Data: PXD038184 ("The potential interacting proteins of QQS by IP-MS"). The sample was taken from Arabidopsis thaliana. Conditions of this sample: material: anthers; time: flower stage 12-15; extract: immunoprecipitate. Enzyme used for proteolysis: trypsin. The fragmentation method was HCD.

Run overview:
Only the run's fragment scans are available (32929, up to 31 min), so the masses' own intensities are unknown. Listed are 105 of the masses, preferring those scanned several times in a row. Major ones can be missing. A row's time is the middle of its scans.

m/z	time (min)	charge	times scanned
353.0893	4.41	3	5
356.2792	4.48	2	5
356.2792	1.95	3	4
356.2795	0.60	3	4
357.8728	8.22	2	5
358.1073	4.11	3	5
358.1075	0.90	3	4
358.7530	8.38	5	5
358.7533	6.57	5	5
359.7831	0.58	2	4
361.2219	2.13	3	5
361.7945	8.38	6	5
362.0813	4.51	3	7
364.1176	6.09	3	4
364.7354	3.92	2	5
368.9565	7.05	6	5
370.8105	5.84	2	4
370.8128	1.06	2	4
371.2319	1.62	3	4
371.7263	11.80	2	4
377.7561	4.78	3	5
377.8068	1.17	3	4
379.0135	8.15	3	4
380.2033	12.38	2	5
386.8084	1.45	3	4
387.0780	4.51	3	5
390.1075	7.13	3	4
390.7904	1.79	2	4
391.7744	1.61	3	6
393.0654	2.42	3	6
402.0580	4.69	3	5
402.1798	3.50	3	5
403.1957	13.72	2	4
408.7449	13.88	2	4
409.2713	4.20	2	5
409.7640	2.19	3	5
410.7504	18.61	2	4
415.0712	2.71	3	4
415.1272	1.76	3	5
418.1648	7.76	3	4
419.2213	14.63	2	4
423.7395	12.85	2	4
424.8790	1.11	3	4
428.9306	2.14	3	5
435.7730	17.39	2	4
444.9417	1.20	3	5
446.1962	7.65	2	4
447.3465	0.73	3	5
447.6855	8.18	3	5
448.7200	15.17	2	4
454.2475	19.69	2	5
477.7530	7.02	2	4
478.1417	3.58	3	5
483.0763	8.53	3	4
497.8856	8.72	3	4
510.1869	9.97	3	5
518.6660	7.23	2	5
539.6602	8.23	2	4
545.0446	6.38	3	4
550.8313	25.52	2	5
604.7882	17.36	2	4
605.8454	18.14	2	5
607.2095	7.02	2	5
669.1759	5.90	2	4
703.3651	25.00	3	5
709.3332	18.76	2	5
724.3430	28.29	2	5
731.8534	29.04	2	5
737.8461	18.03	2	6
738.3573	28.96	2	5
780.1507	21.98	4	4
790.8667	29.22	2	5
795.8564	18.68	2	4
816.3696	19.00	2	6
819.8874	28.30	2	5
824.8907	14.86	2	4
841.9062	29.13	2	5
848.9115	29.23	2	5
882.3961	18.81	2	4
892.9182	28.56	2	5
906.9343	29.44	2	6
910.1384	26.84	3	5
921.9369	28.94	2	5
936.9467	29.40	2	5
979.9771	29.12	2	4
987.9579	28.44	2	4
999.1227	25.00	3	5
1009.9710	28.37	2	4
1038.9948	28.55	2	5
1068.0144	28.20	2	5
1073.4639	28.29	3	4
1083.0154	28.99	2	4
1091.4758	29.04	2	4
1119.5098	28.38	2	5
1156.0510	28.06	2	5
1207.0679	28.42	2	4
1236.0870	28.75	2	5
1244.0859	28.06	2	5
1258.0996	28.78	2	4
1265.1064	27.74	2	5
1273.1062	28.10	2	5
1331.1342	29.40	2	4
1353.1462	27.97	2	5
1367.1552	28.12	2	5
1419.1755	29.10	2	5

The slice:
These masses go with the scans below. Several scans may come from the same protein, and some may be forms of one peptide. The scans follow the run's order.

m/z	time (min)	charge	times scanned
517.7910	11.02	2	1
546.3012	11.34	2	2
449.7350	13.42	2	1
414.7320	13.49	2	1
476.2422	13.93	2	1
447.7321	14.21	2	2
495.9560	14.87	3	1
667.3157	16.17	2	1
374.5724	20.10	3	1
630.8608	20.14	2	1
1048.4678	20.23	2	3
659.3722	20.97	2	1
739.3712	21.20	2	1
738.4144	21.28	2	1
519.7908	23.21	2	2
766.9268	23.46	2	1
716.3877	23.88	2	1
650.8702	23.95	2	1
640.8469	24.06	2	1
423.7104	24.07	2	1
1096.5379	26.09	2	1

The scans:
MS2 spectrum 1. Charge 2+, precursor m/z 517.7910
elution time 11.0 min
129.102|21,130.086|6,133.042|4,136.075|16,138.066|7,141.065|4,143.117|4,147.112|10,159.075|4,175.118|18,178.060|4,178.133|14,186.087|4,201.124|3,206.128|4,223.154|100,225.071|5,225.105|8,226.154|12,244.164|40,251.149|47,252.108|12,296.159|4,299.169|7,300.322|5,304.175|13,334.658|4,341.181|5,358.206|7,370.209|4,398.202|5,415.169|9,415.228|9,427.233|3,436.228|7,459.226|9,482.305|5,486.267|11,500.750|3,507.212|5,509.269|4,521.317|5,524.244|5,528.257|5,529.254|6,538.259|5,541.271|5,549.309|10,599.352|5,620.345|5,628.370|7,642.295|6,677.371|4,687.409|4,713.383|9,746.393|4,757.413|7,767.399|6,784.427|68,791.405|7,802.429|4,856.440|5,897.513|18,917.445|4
Ions assigned:
ion	m/z
y1 +K	147.112
y2 +P	244.164
y3 +N	358.206
y4 +G	415.228
y5 +A	486.267
y6 +L	599.352
y7 +N	713.383
y8 +A	784.427
y9 +I	897.513
b2 +HI	251.149
b4 +AN	436.228
b5 +L	549.309
b6 +A	620.345
b7 +G	677.371
b8 +N	791.405
y1-18	129.102
y1-17	130.086
y2-18	226.154
y3-17	341.181
y4-17	398.202
y8-17	767.399
b3-18	304.175
a2	223.154
a5	521.317
precursor-17^2+	509.269
internal-AN	186.087
internal-IAN	299.169
internal-ANLA	370.209
What it could be:
1. HIANLAGNPK - near certain

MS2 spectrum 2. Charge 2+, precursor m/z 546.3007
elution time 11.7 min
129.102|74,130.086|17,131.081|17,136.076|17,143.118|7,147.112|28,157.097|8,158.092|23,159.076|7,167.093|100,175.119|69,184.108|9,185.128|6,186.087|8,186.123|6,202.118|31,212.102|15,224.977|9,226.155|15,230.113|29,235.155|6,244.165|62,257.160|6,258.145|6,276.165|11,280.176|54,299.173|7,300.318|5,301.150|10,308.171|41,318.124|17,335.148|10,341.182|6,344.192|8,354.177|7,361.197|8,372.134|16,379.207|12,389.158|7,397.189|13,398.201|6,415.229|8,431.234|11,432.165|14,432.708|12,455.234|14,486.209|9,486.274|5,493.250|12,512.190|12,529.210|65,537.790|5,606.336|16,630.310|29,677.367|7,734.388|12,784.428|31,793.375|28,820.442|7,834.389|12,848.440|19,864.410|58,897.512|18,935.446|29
Compared with scan 1, the neutral mass is about 57.02 Da heavier. Shared peaks include that scan's y1, y2, y4, y8 and y9. Moved by the same mass: scan 1's b2 to 308.171, b4 to 493.250, b5 to 606.336, b6 to 677.367, b7 to 734.388.
Ions assigned:
ion	m/z
y1 +K	147.112
y2 +P	244.165
y4 +GN	415.229
y8	784.428
y9 +I	897.512
b2 +H[Carbamidomethyl]I	308.171
b3 +A	379.207
b4 +N	493.250
b5 +L	606.336
b6 +A	677.367
b7 +G	734.388
b8 +N	848.440
y1-18	129.102
y1-17	130.086
y2-18	226.155
y3-17	341.182
y4-17	398.201
b3-18	361.197
a1	167.093
a2	280.176
a8	820.442
precursor-17^2+	537.790
internal-IAN	299.173
What it could be:
1. H[Carbamidomethyl]IANLAGNPK - likely
2. [Carbamidomethyl]-HIANLAGNPK - long shot
The site of the modification is ambiguous.

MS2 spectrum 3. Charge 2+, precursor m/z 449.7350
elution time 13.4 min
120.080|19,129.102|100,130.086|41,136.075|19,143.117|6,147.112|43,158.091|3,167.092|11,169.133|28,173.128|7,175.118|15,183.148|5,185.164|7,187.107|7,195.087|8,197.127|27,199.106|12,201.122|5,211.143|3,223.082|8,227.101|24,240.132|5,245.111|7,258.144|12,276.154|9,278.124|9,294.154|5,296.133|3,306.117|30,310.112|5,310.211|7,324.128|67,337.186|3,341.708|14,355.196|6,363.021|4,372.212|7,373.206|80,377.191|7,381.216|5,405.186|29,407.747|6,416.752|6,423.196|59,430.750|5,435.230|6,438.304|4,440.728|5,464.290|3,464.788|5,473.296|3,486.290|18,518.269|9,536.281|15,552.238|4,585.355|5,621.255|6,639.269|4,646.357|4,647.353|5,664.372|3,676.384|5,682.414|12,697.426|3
Ions assigned:
ion	m/z
y1 +K	147.112
y6	676.384
b2 +[Formyl]-GH	223.082
b3 +S	310.112
b4 +L	423.196
b5 +E	552.238
b6 +S	639.269
y1-18	129.102
y1-17	130.086
b4-18	405.186
b6-18	621.255
a2	195.087
precursor-18^2+	440.728
What it could be:
1. [Formyl]-GHSLESIK - very likely

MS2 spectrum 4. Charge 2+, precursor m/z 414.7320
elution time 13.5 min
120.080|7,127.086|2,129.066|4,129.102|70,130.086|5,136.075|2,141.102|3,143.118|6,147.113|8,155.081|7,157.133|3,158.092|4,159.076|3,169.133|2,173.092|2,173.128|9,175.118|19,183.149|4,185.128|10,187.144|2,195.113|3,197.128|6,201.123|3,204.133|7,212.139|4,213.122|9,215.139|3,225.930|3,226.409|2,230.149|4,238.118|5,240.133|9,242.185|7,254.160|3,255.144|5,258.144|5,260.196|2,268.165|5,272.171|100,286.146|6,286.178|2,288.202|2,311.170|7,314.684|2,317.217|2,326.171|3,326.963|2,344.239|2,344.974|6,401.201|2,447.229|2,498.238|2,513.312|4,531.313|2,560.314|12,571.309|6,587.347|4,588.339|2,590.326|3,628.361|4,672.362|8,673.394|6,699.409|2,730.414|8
Ions assigned:
ion	m/z
y1 +R	175.118
y2 +P	272.171
y6	672.362
b2 +[Carbamidomethyl]-VT	258.144
y1-17	158.092
y2-18	254.160
y2-17	255.144
b2-18	240.133
b3-18	311.170
a1	129.102
a2	230.149
internal-TA-18	155.081
internal-AL-28	157.133
internal-TA	173.092
internal-AL	185.128
internal-TAL-18	268.165
internal-TAL	286.178
internal-LDP	326.171
internal-TALD	401.201
What it could be:
1. [Carbamidomethyl]-VTALDPR - very likely

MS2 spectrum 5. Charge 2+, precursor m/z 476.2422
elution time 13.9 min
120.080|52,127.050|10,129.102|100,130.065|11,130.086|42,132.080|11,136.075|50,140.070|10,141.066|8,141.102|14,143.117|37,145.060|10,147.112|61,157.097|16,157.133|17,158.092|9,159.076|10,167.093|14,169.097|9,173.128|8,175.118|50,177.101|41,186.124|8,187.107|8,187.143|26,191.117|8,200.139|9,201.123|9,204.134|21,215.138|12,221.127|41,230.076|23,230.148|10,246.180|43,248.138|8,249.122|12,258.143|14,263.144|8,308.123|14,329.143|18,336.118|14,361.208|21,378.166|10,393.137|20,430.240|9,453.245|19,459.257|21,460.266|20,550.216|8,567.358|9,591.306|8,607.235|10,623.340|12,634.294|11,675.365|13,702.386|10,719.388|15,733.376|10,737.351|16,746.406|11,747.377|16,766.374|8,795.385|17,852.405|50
Ions assigned:
ion	m/z
y1 +K	147.112
y2 +V	246.180
y3 +D	361.208
y5 +YV	623.340
y6 +D[Carbamidomethyl]	795.385
y7 +G	852.405
b2 +VG	157.097
b3 +D[Carbamidomethyl]	329.143
y1-17	130.086
a2	129.102
internal-YVD	378.166
internal-GD[Carbamidomethyl]Y	393.137
internal-D[Carbamidomethyl]YVD	550.216
immonium Y	136.075
What it could be:
1. VGD[Carbamidomethyl]YVDVK - very likely

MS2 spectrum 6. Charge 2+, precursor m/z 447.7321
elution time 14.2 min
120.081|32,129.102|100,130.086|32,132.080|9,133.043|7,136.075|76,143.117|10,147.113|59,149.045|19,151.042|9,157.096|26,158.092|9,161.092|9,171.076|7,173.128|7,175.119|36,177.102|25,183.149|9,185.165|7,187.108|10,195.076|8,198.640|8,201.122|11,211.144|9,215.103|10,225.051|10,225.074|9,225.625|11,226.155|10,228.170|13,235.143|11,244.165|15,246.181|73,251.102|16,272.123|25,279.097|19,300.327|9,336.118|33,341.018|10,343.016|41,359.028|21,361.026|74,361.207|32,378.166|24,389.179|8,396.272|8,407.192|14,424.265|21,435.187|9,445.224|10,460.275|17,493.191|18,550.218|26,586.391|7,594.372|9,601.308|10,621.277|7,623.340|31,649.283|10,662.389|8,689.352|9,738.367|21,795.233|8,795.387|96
Against scan 5, the neutral mass is about 57.02 Da lighter. Recurring here: that scan's b2, y1, y2, y3 and y5. Shifted by that mass: that scan's b3 to 272.123, y6 to 738.367, y7 to 795.387.
Ions assigned:
ion	m/z
y1 +K	147.113
y2 +V	246.181
y3 +D	361.207
y4 +V	460.275
y5 +Y	623.340
y6 +D	738.367
y7 +G	795.387
b2 +VG	157.096
b3 +D	272.123
b4 +Y	435.187
b6 +VD	649.283
y1-17	130.086
y2-18	228.170
a2	129.102
a4	407.192
internal-VD-28	187.108
internal-VD	215.103
internal-DY-28	251.102
internal-DY	279.097
internal-GDY	336.118
internal-DYV	378.166
internal-DYVD	493.191
immonium Y	136.075
What it could be:
1. VGDYVDVK - near certain

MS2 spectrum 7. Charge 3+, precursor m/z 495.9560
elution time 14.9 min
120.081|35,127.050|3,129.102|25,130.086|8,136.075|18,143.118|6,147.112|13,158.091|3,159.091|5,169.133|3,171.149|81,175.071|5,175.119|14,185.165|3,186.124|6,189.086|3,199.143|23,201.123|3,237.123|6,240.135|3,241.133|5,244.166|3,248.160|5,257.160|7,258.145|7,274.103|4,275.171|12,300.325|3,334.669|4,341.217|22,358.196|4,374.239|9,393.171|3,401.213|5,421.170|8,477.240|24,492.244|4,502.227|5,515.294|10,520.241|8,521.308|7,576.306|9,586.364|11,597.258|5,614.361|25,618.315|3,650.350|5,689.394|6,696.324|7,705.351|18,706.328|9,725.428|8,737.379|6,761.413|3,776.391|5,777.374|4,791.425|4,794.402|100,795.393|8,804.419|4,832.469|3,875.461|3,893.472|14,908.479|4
Ions assigned:
ion	m/z
y1 +K	147.112
y2 +P	244.166
y3 +P	341.217
y8	725.428
b4	515.294
b5 +V	614.361
y1-18	129.102
y1-17	130.086
b7-17^2+	401.213
a5	586.364
immonium F	120.081
What it could be:
1. [Carbamidomethyl]-RLTSVFGGAAKPPK - toss-up

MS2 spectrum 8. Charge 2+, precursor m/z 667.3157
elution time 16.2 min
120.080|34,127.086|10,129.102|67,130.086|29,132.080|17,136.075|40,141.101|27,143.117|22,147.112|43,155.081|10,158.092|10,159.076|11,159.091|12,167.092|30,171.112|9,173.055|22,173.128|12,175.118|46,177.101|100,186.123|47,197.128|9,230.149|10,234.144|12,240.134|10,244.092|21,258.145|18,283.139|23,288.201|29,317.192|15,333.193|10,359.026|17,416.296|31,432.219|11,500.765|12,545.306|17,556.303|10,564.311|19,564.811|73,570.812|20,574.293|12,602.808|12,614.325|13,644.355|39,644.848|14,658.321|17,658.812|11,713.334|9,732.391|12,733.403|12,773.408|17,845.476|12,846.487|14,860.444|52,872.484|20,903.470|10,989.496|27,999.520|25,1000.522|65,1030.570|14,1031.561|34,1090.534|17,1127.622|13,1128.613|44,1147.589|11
Ions assigned:
ion	m/z
y1 +R	175.118
y3 +AA	317.192
y4 +D	432.219
y5 +I	545.306
y7 +EV	773.408
y8 +S	860.444
y9 +E	989.496
y10 +T	1090.534
b2 +DG	173.055
b3 +A	244.092
y1-17	158.092
What it could be:
1. DGATESEVIDAAR - near certain

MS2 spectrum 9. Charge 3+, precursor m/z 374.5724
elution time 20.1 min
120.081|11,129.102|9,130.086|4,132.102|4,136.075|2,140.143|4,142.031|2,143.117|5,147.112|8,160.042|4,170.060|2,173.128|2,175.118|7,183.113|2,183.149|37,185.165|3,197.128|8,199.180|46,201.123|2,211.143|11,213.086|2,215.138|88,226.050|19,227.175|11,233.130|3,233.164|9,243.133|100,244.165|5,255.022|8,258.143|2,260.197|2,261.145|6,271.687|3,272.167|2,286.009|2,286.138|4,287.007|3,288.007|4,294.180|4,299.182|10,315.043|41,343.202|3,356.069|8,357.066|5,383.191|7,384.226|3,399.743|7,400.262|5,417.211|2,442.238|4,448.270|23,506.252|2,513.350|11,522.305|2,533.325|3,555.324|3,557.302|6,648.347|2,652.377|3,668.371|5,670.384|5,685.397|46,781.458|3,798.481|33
Ions assigned:
ion	m/z
y1 +K	147.112
y2 +P	244.165
y3 +R	400.262
y4 +L	513.350
y5 +D[Carbamidomethyl]	685.397
y5^2+	343.202
y6 +L	798.481
y6^2+	399.743
y7^2+ +P	448.270
y7^3+	299.182
b2 +LL	227.175
y1-18	129.102
y1-17	130.086
y5-17	668.371
y6-17	781.458
a2	199.180
internal-PLD[Carbamidomethyl]	383.191
internal-D[Carbamidomethyl]LR	442.238
internal-LD[Carbamidomethyl]LR	555.324
internal-PLD[Carbamidomethyl]LR	652.377
What it could be:
1. LLPLD[Carbamidomethyl]LRPK - very likely

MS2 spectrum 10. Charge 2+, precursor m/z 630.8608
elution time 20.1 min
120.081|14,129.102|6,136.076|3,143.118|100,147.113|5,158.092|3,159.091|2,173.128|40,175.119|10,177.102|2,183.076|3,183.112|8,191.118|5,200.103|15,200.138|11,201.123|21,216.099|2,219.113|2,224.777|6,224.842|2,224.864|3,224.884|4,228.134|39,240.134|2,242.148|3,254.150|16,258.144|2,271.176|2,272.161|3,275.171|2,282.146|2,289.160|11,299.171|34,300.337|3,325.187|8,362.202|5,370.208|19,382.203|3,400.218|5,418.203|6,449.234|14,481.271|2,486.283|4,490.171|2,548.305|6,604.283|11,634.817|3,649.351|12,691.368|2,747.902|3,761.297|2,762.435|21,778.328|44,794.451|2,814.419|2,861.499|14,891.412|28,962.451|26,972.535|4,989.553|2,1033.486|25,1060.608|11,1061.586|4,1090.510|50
Ions assigned:
ion	m/z
y1 +K	147.113
y2 +Q	275.171
y3 +S	362.202
y4 +S	449.234
y5 +V	548.305
y6 +T	649.351
y7 +L	762.435
y8 +V	861.499
y9 +Q	989.553
y10 +A	1060.608
b2 +SI	201.123
b3 +A	272.161
b4 +Q	400.218
y1-18	129.102
y2-17	258.144
y9-17	972.535
y9-18^2+	486.283
b2-18	183.112
b3-18	254.150
b5-18	481.271
a2	173.128
internal-AQV	299.171
What it could be:
1. SIAQVLTVSSQK - near certain

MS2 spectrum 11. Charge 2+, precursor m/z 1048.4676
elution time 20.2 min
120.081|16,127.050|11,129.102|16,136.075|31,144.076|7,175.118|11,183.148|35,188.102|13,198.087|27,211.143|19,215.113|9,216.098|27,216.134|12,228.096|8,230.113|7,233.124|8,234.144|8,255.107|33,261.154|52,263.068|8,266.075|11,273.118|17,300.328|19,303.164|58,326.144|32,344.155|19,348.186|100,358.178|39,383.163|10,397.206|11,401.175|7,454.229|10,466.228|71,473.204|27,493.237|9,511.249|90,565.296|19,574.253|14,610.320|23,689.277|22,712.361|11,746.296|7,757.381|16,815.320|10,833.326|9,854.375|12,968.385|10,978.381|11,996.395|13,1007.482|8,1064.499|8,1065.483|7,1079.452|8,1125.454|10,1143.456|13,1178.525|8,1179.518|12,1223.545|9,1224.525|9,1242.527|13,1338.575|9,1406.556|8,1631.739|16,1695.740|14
Ions assigned: no ion series assigned
What it could be: no reliable match

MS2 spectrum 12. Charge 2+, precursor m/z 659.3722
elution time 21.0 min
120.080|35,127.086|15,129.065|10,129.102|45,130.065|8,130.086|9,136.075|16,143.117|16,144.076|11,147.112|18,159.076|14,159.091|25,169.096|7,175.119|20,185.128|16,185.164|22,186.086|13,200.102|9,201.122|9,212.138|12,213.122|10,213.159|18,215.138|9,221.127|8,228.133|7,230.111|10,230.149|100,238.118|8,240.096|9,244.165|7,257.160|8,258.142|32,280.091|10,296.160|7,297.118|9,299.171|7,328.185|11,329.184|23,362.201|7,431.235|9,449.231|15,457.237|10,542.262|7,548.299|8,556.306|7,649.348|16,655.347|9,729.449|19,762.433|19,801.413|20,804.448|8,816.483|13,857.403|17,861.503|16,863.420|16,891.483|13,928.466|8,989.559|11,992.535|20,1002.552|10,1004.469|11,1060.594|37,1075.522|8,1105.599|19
Compared with scan 10, this peptide measures about 57.02 Da heavier. Recurring here: scan 10's y3, y4, y5, y6, y7, y8, y9 and y10. Moved by the same mass: that scan's b2 to 258.142, b3 to 329.184, b4 to 457.237.
Ions assigned:
ion	m/z
y1 +K	147.112
y3 +SQ	362.201
y4 +S	449.231
y5 +V	548.299
y6 +T	649.348
y7 +L	762.433
y8 +V	861.503
y9 +Q	989.559
y10 +A	1060.594
b2 +[Carbamidomethyl]-SI	258.142
b3 +A	329.184
b4 +Q	457.237
b5 +V	556.306
y1-18	129.102
y1-17	130.086
y2-18	257.160
a2	230.149
internal-AQV	299.171
What it could be:
1. [Carbamidomethyl]-SIAQVLTVSSQK - likely

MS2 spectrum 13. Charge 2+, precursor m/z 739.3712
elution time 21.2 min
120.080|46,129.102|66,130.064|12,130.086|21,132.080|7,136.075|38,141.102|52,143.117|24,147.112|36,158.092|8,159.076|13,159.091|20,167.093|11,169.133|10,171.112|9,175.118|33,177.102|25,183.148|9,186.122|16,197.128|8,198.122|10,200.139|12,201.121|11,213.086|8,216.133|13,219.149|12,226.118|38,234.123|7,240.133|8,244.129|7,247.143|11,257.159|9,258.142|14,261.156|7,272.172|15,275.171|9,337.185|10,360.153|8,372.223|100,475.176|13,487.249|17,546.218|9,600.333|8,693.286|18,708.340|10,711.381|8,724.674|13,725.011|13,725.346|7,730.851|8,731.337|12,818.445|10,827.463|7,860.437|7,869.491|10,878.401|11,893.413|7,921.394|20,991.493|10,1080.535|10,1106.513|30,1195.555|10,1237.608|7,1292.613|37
Ions assigned:
ion	m/z
y1 +K	147.112
y2 +Q	275.171
y3 +P	372.223
y4 +D	487.249
y5 +I	600.333
y7 +AF	818.445
y9 +FD	1080.535
y10 +D	1195.555
y11 +P	1292.613
b1 +[Carbamidomethyl]-K	186.122
b6	731.337
b7 +F	878.401
b8 +I	991.493
b9 +D	1106.513
y1-18	129.102
y1-17	130.086
y2-18	257.159
y2-17	258.142
precursor-17^2+	730.851
internal-PDF	360.153
internal-PDFDA	546.218
internal-PDFDAF	693.286
immonium F	120.080
What it could be:
1. [Carbamidomethyl]-KPDFDAFIDPQK - likely
2. K[Carbamidomethyl]PDFDAFIDPQK - long shot
The site of the modification is ambiguous.

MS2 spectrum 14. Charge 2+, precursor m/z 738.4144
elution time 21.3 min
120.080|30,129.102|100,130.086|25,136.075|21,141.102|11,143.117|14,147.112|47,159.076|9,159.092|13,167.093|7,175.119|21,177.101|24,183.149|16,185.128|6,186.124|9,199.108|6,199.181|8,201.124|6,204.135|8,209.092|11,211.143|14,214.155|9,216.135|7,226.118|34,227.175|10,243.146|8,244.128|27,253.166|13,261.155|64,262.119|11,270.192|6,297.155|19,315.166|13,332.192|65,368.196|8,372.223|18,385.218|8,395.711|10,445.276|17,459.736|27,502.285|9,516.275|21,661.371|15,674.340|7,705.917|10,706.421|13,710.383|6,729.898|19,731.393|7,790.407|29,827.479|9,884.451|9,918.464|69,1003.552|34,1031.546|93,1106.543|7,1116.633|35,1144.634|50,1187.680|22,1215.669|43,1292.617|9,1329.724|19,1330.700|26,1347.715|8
Ions assigned:
ion	m/z
y1 +K	147.112
y2 +N	261.155
y3 +A	332.192
y4 +I	445.276
b2 +IR	270.192
b3 +D	385.218
b5 +LY	661.371
b6 +E	790.407
b6^2+	395.711
b7 +Q	918.464
b7^2+	459.736
b8 +L	1031.546
b8^2+	516.275
b9 +I	1144.634
b10 +A	1215.669
y1-18	129.102
y1-17	130.086
y2-18	243.146
y2-17	244.128
y3-17	315.166
b2-17	253.166
b3-17	368.196
a8	1003.552
a9	1116.633
a10	1187.680
precursor-17^2+	729.898
internal-IA	185.128
internal-LI-28	199.181
internal-LI	227.175
immonium Y	136.075
What it could be:
1. IRDLYEQLIANK - near certain

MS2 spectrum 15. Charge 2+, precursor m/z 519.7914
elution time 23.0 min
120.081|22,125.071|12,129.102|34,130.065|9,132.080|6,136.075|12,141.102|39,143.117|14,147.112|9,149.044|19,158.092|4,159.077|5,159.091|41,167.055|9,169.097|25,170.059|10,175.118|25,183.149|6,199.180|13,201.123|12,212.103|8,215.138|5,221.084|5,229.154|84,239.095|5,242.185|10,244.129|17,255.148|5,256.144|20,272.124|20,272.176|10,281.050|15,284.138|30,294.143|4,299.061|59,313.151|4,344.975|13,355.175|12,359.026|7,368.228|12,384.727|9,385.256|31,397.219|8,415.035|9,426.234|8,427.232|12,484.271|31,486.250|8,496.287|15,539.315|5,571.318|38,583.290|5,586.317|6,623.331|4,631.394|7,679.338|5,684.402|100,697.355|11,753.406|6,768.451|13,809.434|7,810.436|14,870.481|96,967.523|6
Ions assigned:
ion	m/z
y1 +R	175.118
y3 +PL	385.256
y4 +E[Carbamidomethyl]	571.318
y5 +L	684.402
y6 +W	870.481
y7^2+ +P	484.271
b2 +AP	169.097
b3 +W	355.175
y1-17	158.092
y3-17	368.228
y6-17^2+	427.232
a2	141.102
internal-PW-28	256.144
internal-PW	284.138
internal-PWL	397.219
immonium W	159.091
What it could be:
1. APWLE[Carbamidomethyl]PLR - very likely

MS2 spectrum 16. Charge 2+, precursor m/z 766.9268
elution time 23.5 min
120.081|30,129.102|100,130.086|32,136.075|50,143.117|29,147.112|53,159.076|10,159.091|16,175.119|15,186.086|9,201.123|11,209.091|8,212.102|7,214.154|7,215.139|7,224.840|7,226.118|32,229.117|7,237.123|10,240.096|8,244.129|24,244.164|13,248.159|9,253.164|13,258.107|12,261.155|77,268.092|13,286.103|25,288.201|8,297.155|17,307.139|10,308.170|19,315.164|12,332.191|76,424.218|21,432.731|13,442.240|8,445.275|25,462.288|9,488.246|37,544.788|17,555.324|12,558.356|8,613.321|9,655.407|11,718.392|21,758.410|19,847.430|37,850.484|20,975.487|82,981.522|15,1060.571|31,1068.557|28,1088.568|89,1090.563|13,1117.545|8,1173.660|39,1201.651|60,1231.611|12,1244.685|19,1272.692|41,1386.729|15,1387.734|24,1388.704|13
Against scan 14, the neutral mass is about 57.02 Da heavier. Recurring here: scan 14's y1, y2, y3 and y4. Shifted by that mass, divided by the ion's charge: scan 14's b3 to 442.240, b5 to 718.392, b6 to 847.430, b6^2+ to 424.218, b7 to 975.487.
Ions assigned:
ion	m/z
y1 +K	147.112
y2 +N	261.155
y3 +A	332.191
y4 +I	445.275
y5 +L	558.356
b3 +IRD[Carbamidomethyl]	442.240
b4 +L	555.324
b5 +Y	718.392
b6 +E	847.430
b6^2+	424.218
b7 +Q	975.487
b7^2+	488.246
b8 +L	1088.568
b8^2+	544.788
b9 +I	1201.651
b10 +A	1272.692
b11 +N	1386.729
y1-18	129.102
y1-17	130.086
y2-17	244.129
y3-17	315.164
b2-17	253.164
a8	1060.571
a9	1173.660
precursor-17^2+	758.410
internal-AN	186.086
internal-EQ-18	240.096
internal-EQ	258.107
immonium Y	136.075
b11 M+1	1387.734
What it could be:
1. IRD[Carbamidomethyl]LYEQLIANK - likely

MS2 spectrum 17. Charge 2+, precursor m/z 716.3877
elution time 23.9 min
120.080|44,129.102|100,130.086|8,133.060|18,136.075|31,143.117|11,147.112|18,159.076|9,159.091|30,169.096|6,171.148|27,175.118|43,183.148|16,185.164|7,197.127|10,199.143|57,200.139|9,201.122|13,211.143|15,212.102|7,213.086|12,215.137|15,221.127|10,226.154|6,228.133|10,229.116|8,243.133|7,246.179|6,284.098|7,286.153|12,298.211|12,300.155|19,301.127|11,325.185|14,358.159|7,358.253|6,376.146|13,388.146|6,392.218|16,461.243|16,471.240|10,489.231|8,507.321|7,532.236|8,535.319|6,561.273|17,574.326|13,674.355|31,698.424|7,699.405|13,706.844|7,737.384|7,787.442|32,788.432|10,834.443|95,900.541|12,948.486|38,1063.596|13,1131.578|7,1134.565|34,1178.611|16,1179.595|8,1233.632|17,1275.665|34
Ions assigned:
ion	m/z
y1 +R	175.118
y4 +GQT	461.243
y5 +L	574.326
y6 +Y	737.384
y7 +P	834.443
y8 +N	948.486
y9 +W	1134.565
y10 +V	1233.632
b2 +VV	199.143
b3 +V	298.211
a2	171.148
immonium Y	136.075
immonium W	159.091
What it could be:
1. VVVWNPYLGQTR - near certain

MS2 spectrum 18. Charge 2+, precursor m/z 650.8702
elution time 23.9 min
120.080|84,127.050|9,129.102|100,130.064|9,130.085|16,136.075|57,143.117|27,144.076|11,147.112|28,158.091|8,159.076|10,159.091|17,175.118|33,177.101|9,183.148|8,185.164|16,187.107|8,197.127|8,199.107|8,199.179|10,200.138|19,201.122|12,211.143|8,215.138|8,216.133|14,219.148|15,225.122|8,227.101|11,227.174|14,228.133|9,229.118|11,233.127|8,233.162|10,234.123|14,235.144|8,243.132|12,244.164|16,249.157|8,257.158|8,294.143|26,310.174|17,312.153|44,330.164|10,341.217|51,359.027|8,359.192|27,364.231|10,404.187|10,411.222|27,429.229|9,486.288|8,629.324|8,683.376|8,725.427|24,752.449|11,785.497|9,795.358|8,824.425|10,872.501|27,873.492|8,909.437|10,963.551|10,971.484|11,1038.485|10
Ions assigned:
ion	m/z
y1 +K	147.112
y2 +P	244.164
y3 +P	341.217
y8	725.427
y9 +F	872.501
y10^2+ +V	486.288
b2 +[Formyl]-LT	243.132
b3 +S	330.164
b4 +V	429.229
y1-18	129.102
y1-17	130.085
b2-18	225.122
b3-18	312.153
b4-18	411.222
a2	215.138
immonium F	120.080
What it could be:
1. [Formyl]-LTSVFGGAAKPPK - very likely

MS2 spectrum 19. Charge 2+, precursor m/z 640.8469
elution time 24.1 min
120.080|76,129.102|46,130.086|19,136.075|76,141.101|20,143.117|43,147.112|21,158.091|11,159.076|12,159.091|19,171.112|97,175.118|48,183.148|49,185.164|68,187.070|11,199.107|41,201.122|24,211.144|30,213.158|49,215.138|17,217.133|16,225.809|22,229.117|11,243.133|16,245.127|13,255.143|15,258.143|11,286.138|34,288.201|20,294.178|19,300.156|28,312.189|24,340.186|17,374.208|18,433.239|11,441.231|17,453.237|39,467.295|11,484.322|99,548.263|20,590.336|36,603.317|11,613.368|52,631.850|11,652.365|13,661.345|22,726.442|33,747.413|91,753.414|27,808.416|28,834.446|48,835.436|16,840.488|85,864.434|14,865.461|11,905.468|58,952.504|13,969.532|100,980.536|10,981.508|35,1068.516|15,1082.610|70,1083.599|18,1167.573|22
Ions assigned:
ion	m/z
y1 +K	147.112
y4 +ANT	433.239
y5 +D	548.263
y6 +I	661.345
y7 +F	808.416
y8 +P	905.468
y8^2+	453.237
b2 +VI	213.158
y1-18	129.102
y1-17	130.086
a2	185.164
internal-IDA	300.156
internal-IYP	374.208
immonium F	120.080
immonium Y	136.075
What it could be:
1. VIYPFIDANTK - near certain
Likely co-fragmented peptide: TPLENLEPVLR [z=2] - y1 175.118, b2 199.107, y2 288.201, b3 312.189, b4 441.231, y4 484.322, y5 613.368, y6 726.442, y7 840.488, y8 969.532, y9 1082.610

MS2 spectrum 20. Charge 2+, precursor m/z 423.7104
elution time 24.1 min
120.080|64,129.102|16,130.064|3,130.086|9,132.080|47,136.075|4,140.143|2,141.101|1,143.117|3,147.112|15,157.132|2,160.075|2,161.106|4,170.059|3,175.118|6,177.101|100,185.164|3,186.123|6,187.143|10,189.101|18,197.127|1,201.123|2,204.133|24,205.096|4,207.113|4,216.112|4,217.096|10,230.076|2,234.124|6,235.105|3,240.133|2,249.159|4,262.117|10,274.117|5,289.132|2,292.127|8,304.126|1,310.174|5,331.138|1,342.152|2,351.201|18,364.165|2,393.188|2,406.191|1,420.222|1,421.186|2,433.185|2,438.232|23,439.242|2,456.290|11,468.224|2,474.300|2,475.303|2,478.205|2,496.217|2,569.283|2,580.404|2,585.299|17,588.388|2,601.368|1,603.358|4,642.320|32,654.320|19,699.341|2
Ions assigned:
ion	m/z
y1 +K	147.112
y2 +G	204.133
y3 +F	351.201
y4 +S	438.232
y5 +F	585.299
y6 +G	642.320
b1 +[Carbamidomethyl]-F	205.096
b2 +G	262.117
b4 +FS	496.217
y1-18	129.102
y1-17	130.086
y2-18	186.123
y4-18	420.222
b4-18	478.205
a1	177.101
a2	234.124
a4	468.224
internal-FS-28	207.113
internal-FS-18	217.096
internal-FS	235.105
internal-GFS-18	274.117
internal-GFS	292.127
immonium F	120.080
What it could be:
1. [Carbamidomethyl]-FGFSFGK - very likely

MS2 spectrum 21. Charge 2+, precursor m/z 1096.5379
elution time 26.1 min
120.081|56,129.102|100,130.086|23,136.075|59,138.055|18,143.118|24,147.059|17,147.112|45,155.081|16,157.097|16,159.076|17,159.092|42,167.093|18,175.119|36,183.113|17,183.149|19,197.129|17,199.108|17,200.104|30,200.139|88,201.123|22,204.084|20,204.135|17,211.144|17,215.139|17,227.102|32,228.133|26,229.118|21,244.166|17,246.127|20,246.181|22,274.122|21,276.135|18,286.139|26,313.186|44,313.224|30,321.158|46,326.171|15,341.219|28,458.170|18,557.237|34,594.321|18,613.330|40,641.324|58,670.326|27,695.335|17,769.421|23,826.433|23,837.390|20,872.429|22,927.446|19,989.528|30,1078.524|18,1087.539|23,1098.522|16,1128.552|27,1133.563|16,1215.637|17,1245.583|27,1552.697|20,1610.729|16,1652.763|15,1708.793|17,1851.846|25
Ions assigned:
ion	m/z
y1 +R	175.119
y15	1851.846
b2 +NL	228.133
b3 +I	341.219
b6-18	594.321
a2	200.139
a3	313.224
precursor-18^2+	1087.539
immonium Y	136.075
What it could be:
1. NLIEAAEQDYEKEKLNER - long shot
2. VDPSGEEQTLM[Oxidation]RNESISRK - long shot
More than one sequence is compatible with the scan.

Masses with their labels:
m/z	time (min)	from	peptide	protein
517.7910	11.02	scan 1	HIANLAGNPK	ENO2
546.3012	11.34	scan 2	H[Carbamidomethyl]IANLAGNPK (site uncertain)	ENO2
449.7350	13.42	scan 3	[Formyl]-GHSLESIK	At1g32060
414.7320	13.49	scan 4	[Carbamidomethyl]-VTALDPR	At1g32060
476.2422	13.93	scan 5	VGD[Carbamidomethyl]YVDVK	RPL21A (or a close relative)
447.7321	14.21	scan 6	VGDYVDVK	RPL21A (or a close relative)
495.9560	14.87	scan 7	[Carbamidomethyl]-RLTSVFGGAAKPPK (uncertain)	At1g32060, if the peptide is right
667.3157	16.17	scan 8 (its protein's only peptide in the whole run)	DGATESEVIDAAR	ABCB19 (rests on one peptide)
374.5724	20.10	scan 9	LLPLD[Carbamidomethyl]LRPK	RPL35A (or a close relative)
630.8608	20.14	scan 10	SIAQVLTVSSQK	RPL35A (or a close relative)
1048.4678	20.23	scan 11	unassigned	-
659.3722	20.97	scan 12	[Carbamidomethyl]-SIAQVLTVSSQK (uncertain)	RPL35A (or a close relative), if the peptide is right
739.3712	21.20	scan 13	[Carbamidomethyl]-KPDFDAFIDPQK (site uncertain)	At1g32060
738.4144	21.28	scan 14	IRDLYEQLIANK	At1g32060
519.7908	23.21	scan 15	APWLE[Carbamidomethyl]PLR	psbC
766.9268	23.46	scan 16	IRD[Carbamidomethyl]LYEQLIANK (uncertain)	At1g32060, if the peptide is right
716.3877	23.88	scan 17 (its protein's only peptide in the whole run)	VVVWNPYLGQTR	At1g24800 (rests on one peptide)
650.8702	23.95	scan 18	[Formyl]-LTSVFGGAAKPPK	At1g32060
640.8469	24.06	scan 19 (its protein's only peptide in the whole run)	VIYPFIDANTK	CRAL-TRIO domain-containing protein (A0A178W2W3) (rests on one peptide)
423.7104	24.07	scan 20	[Carbamidomethyl]-FGFSFGK	LHCB4.3
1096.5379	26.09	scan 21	NLIEAAEQDYEKEKLNER (only a guess)	-

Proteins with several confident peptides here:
- Scans 3, 4, 13, 14 and 18: 5 peptides of Phosphoribulokinase, chloroplastic (At1g32060, P25697). These scans cover residues 70-82, 117-123, 210-217, 224-235 and 375-386 of its 395 residues. Scans 7 and 16 may belong here too.
- Scans 9 and 10: 2 peptides of Large ribosomal subunit protein uL29z (RPL35A, Q9SF53). These scans cover residues 53-64 and 78-86 of its 123 residues. Each could also come from a close relative. Scan 12 may belong here too.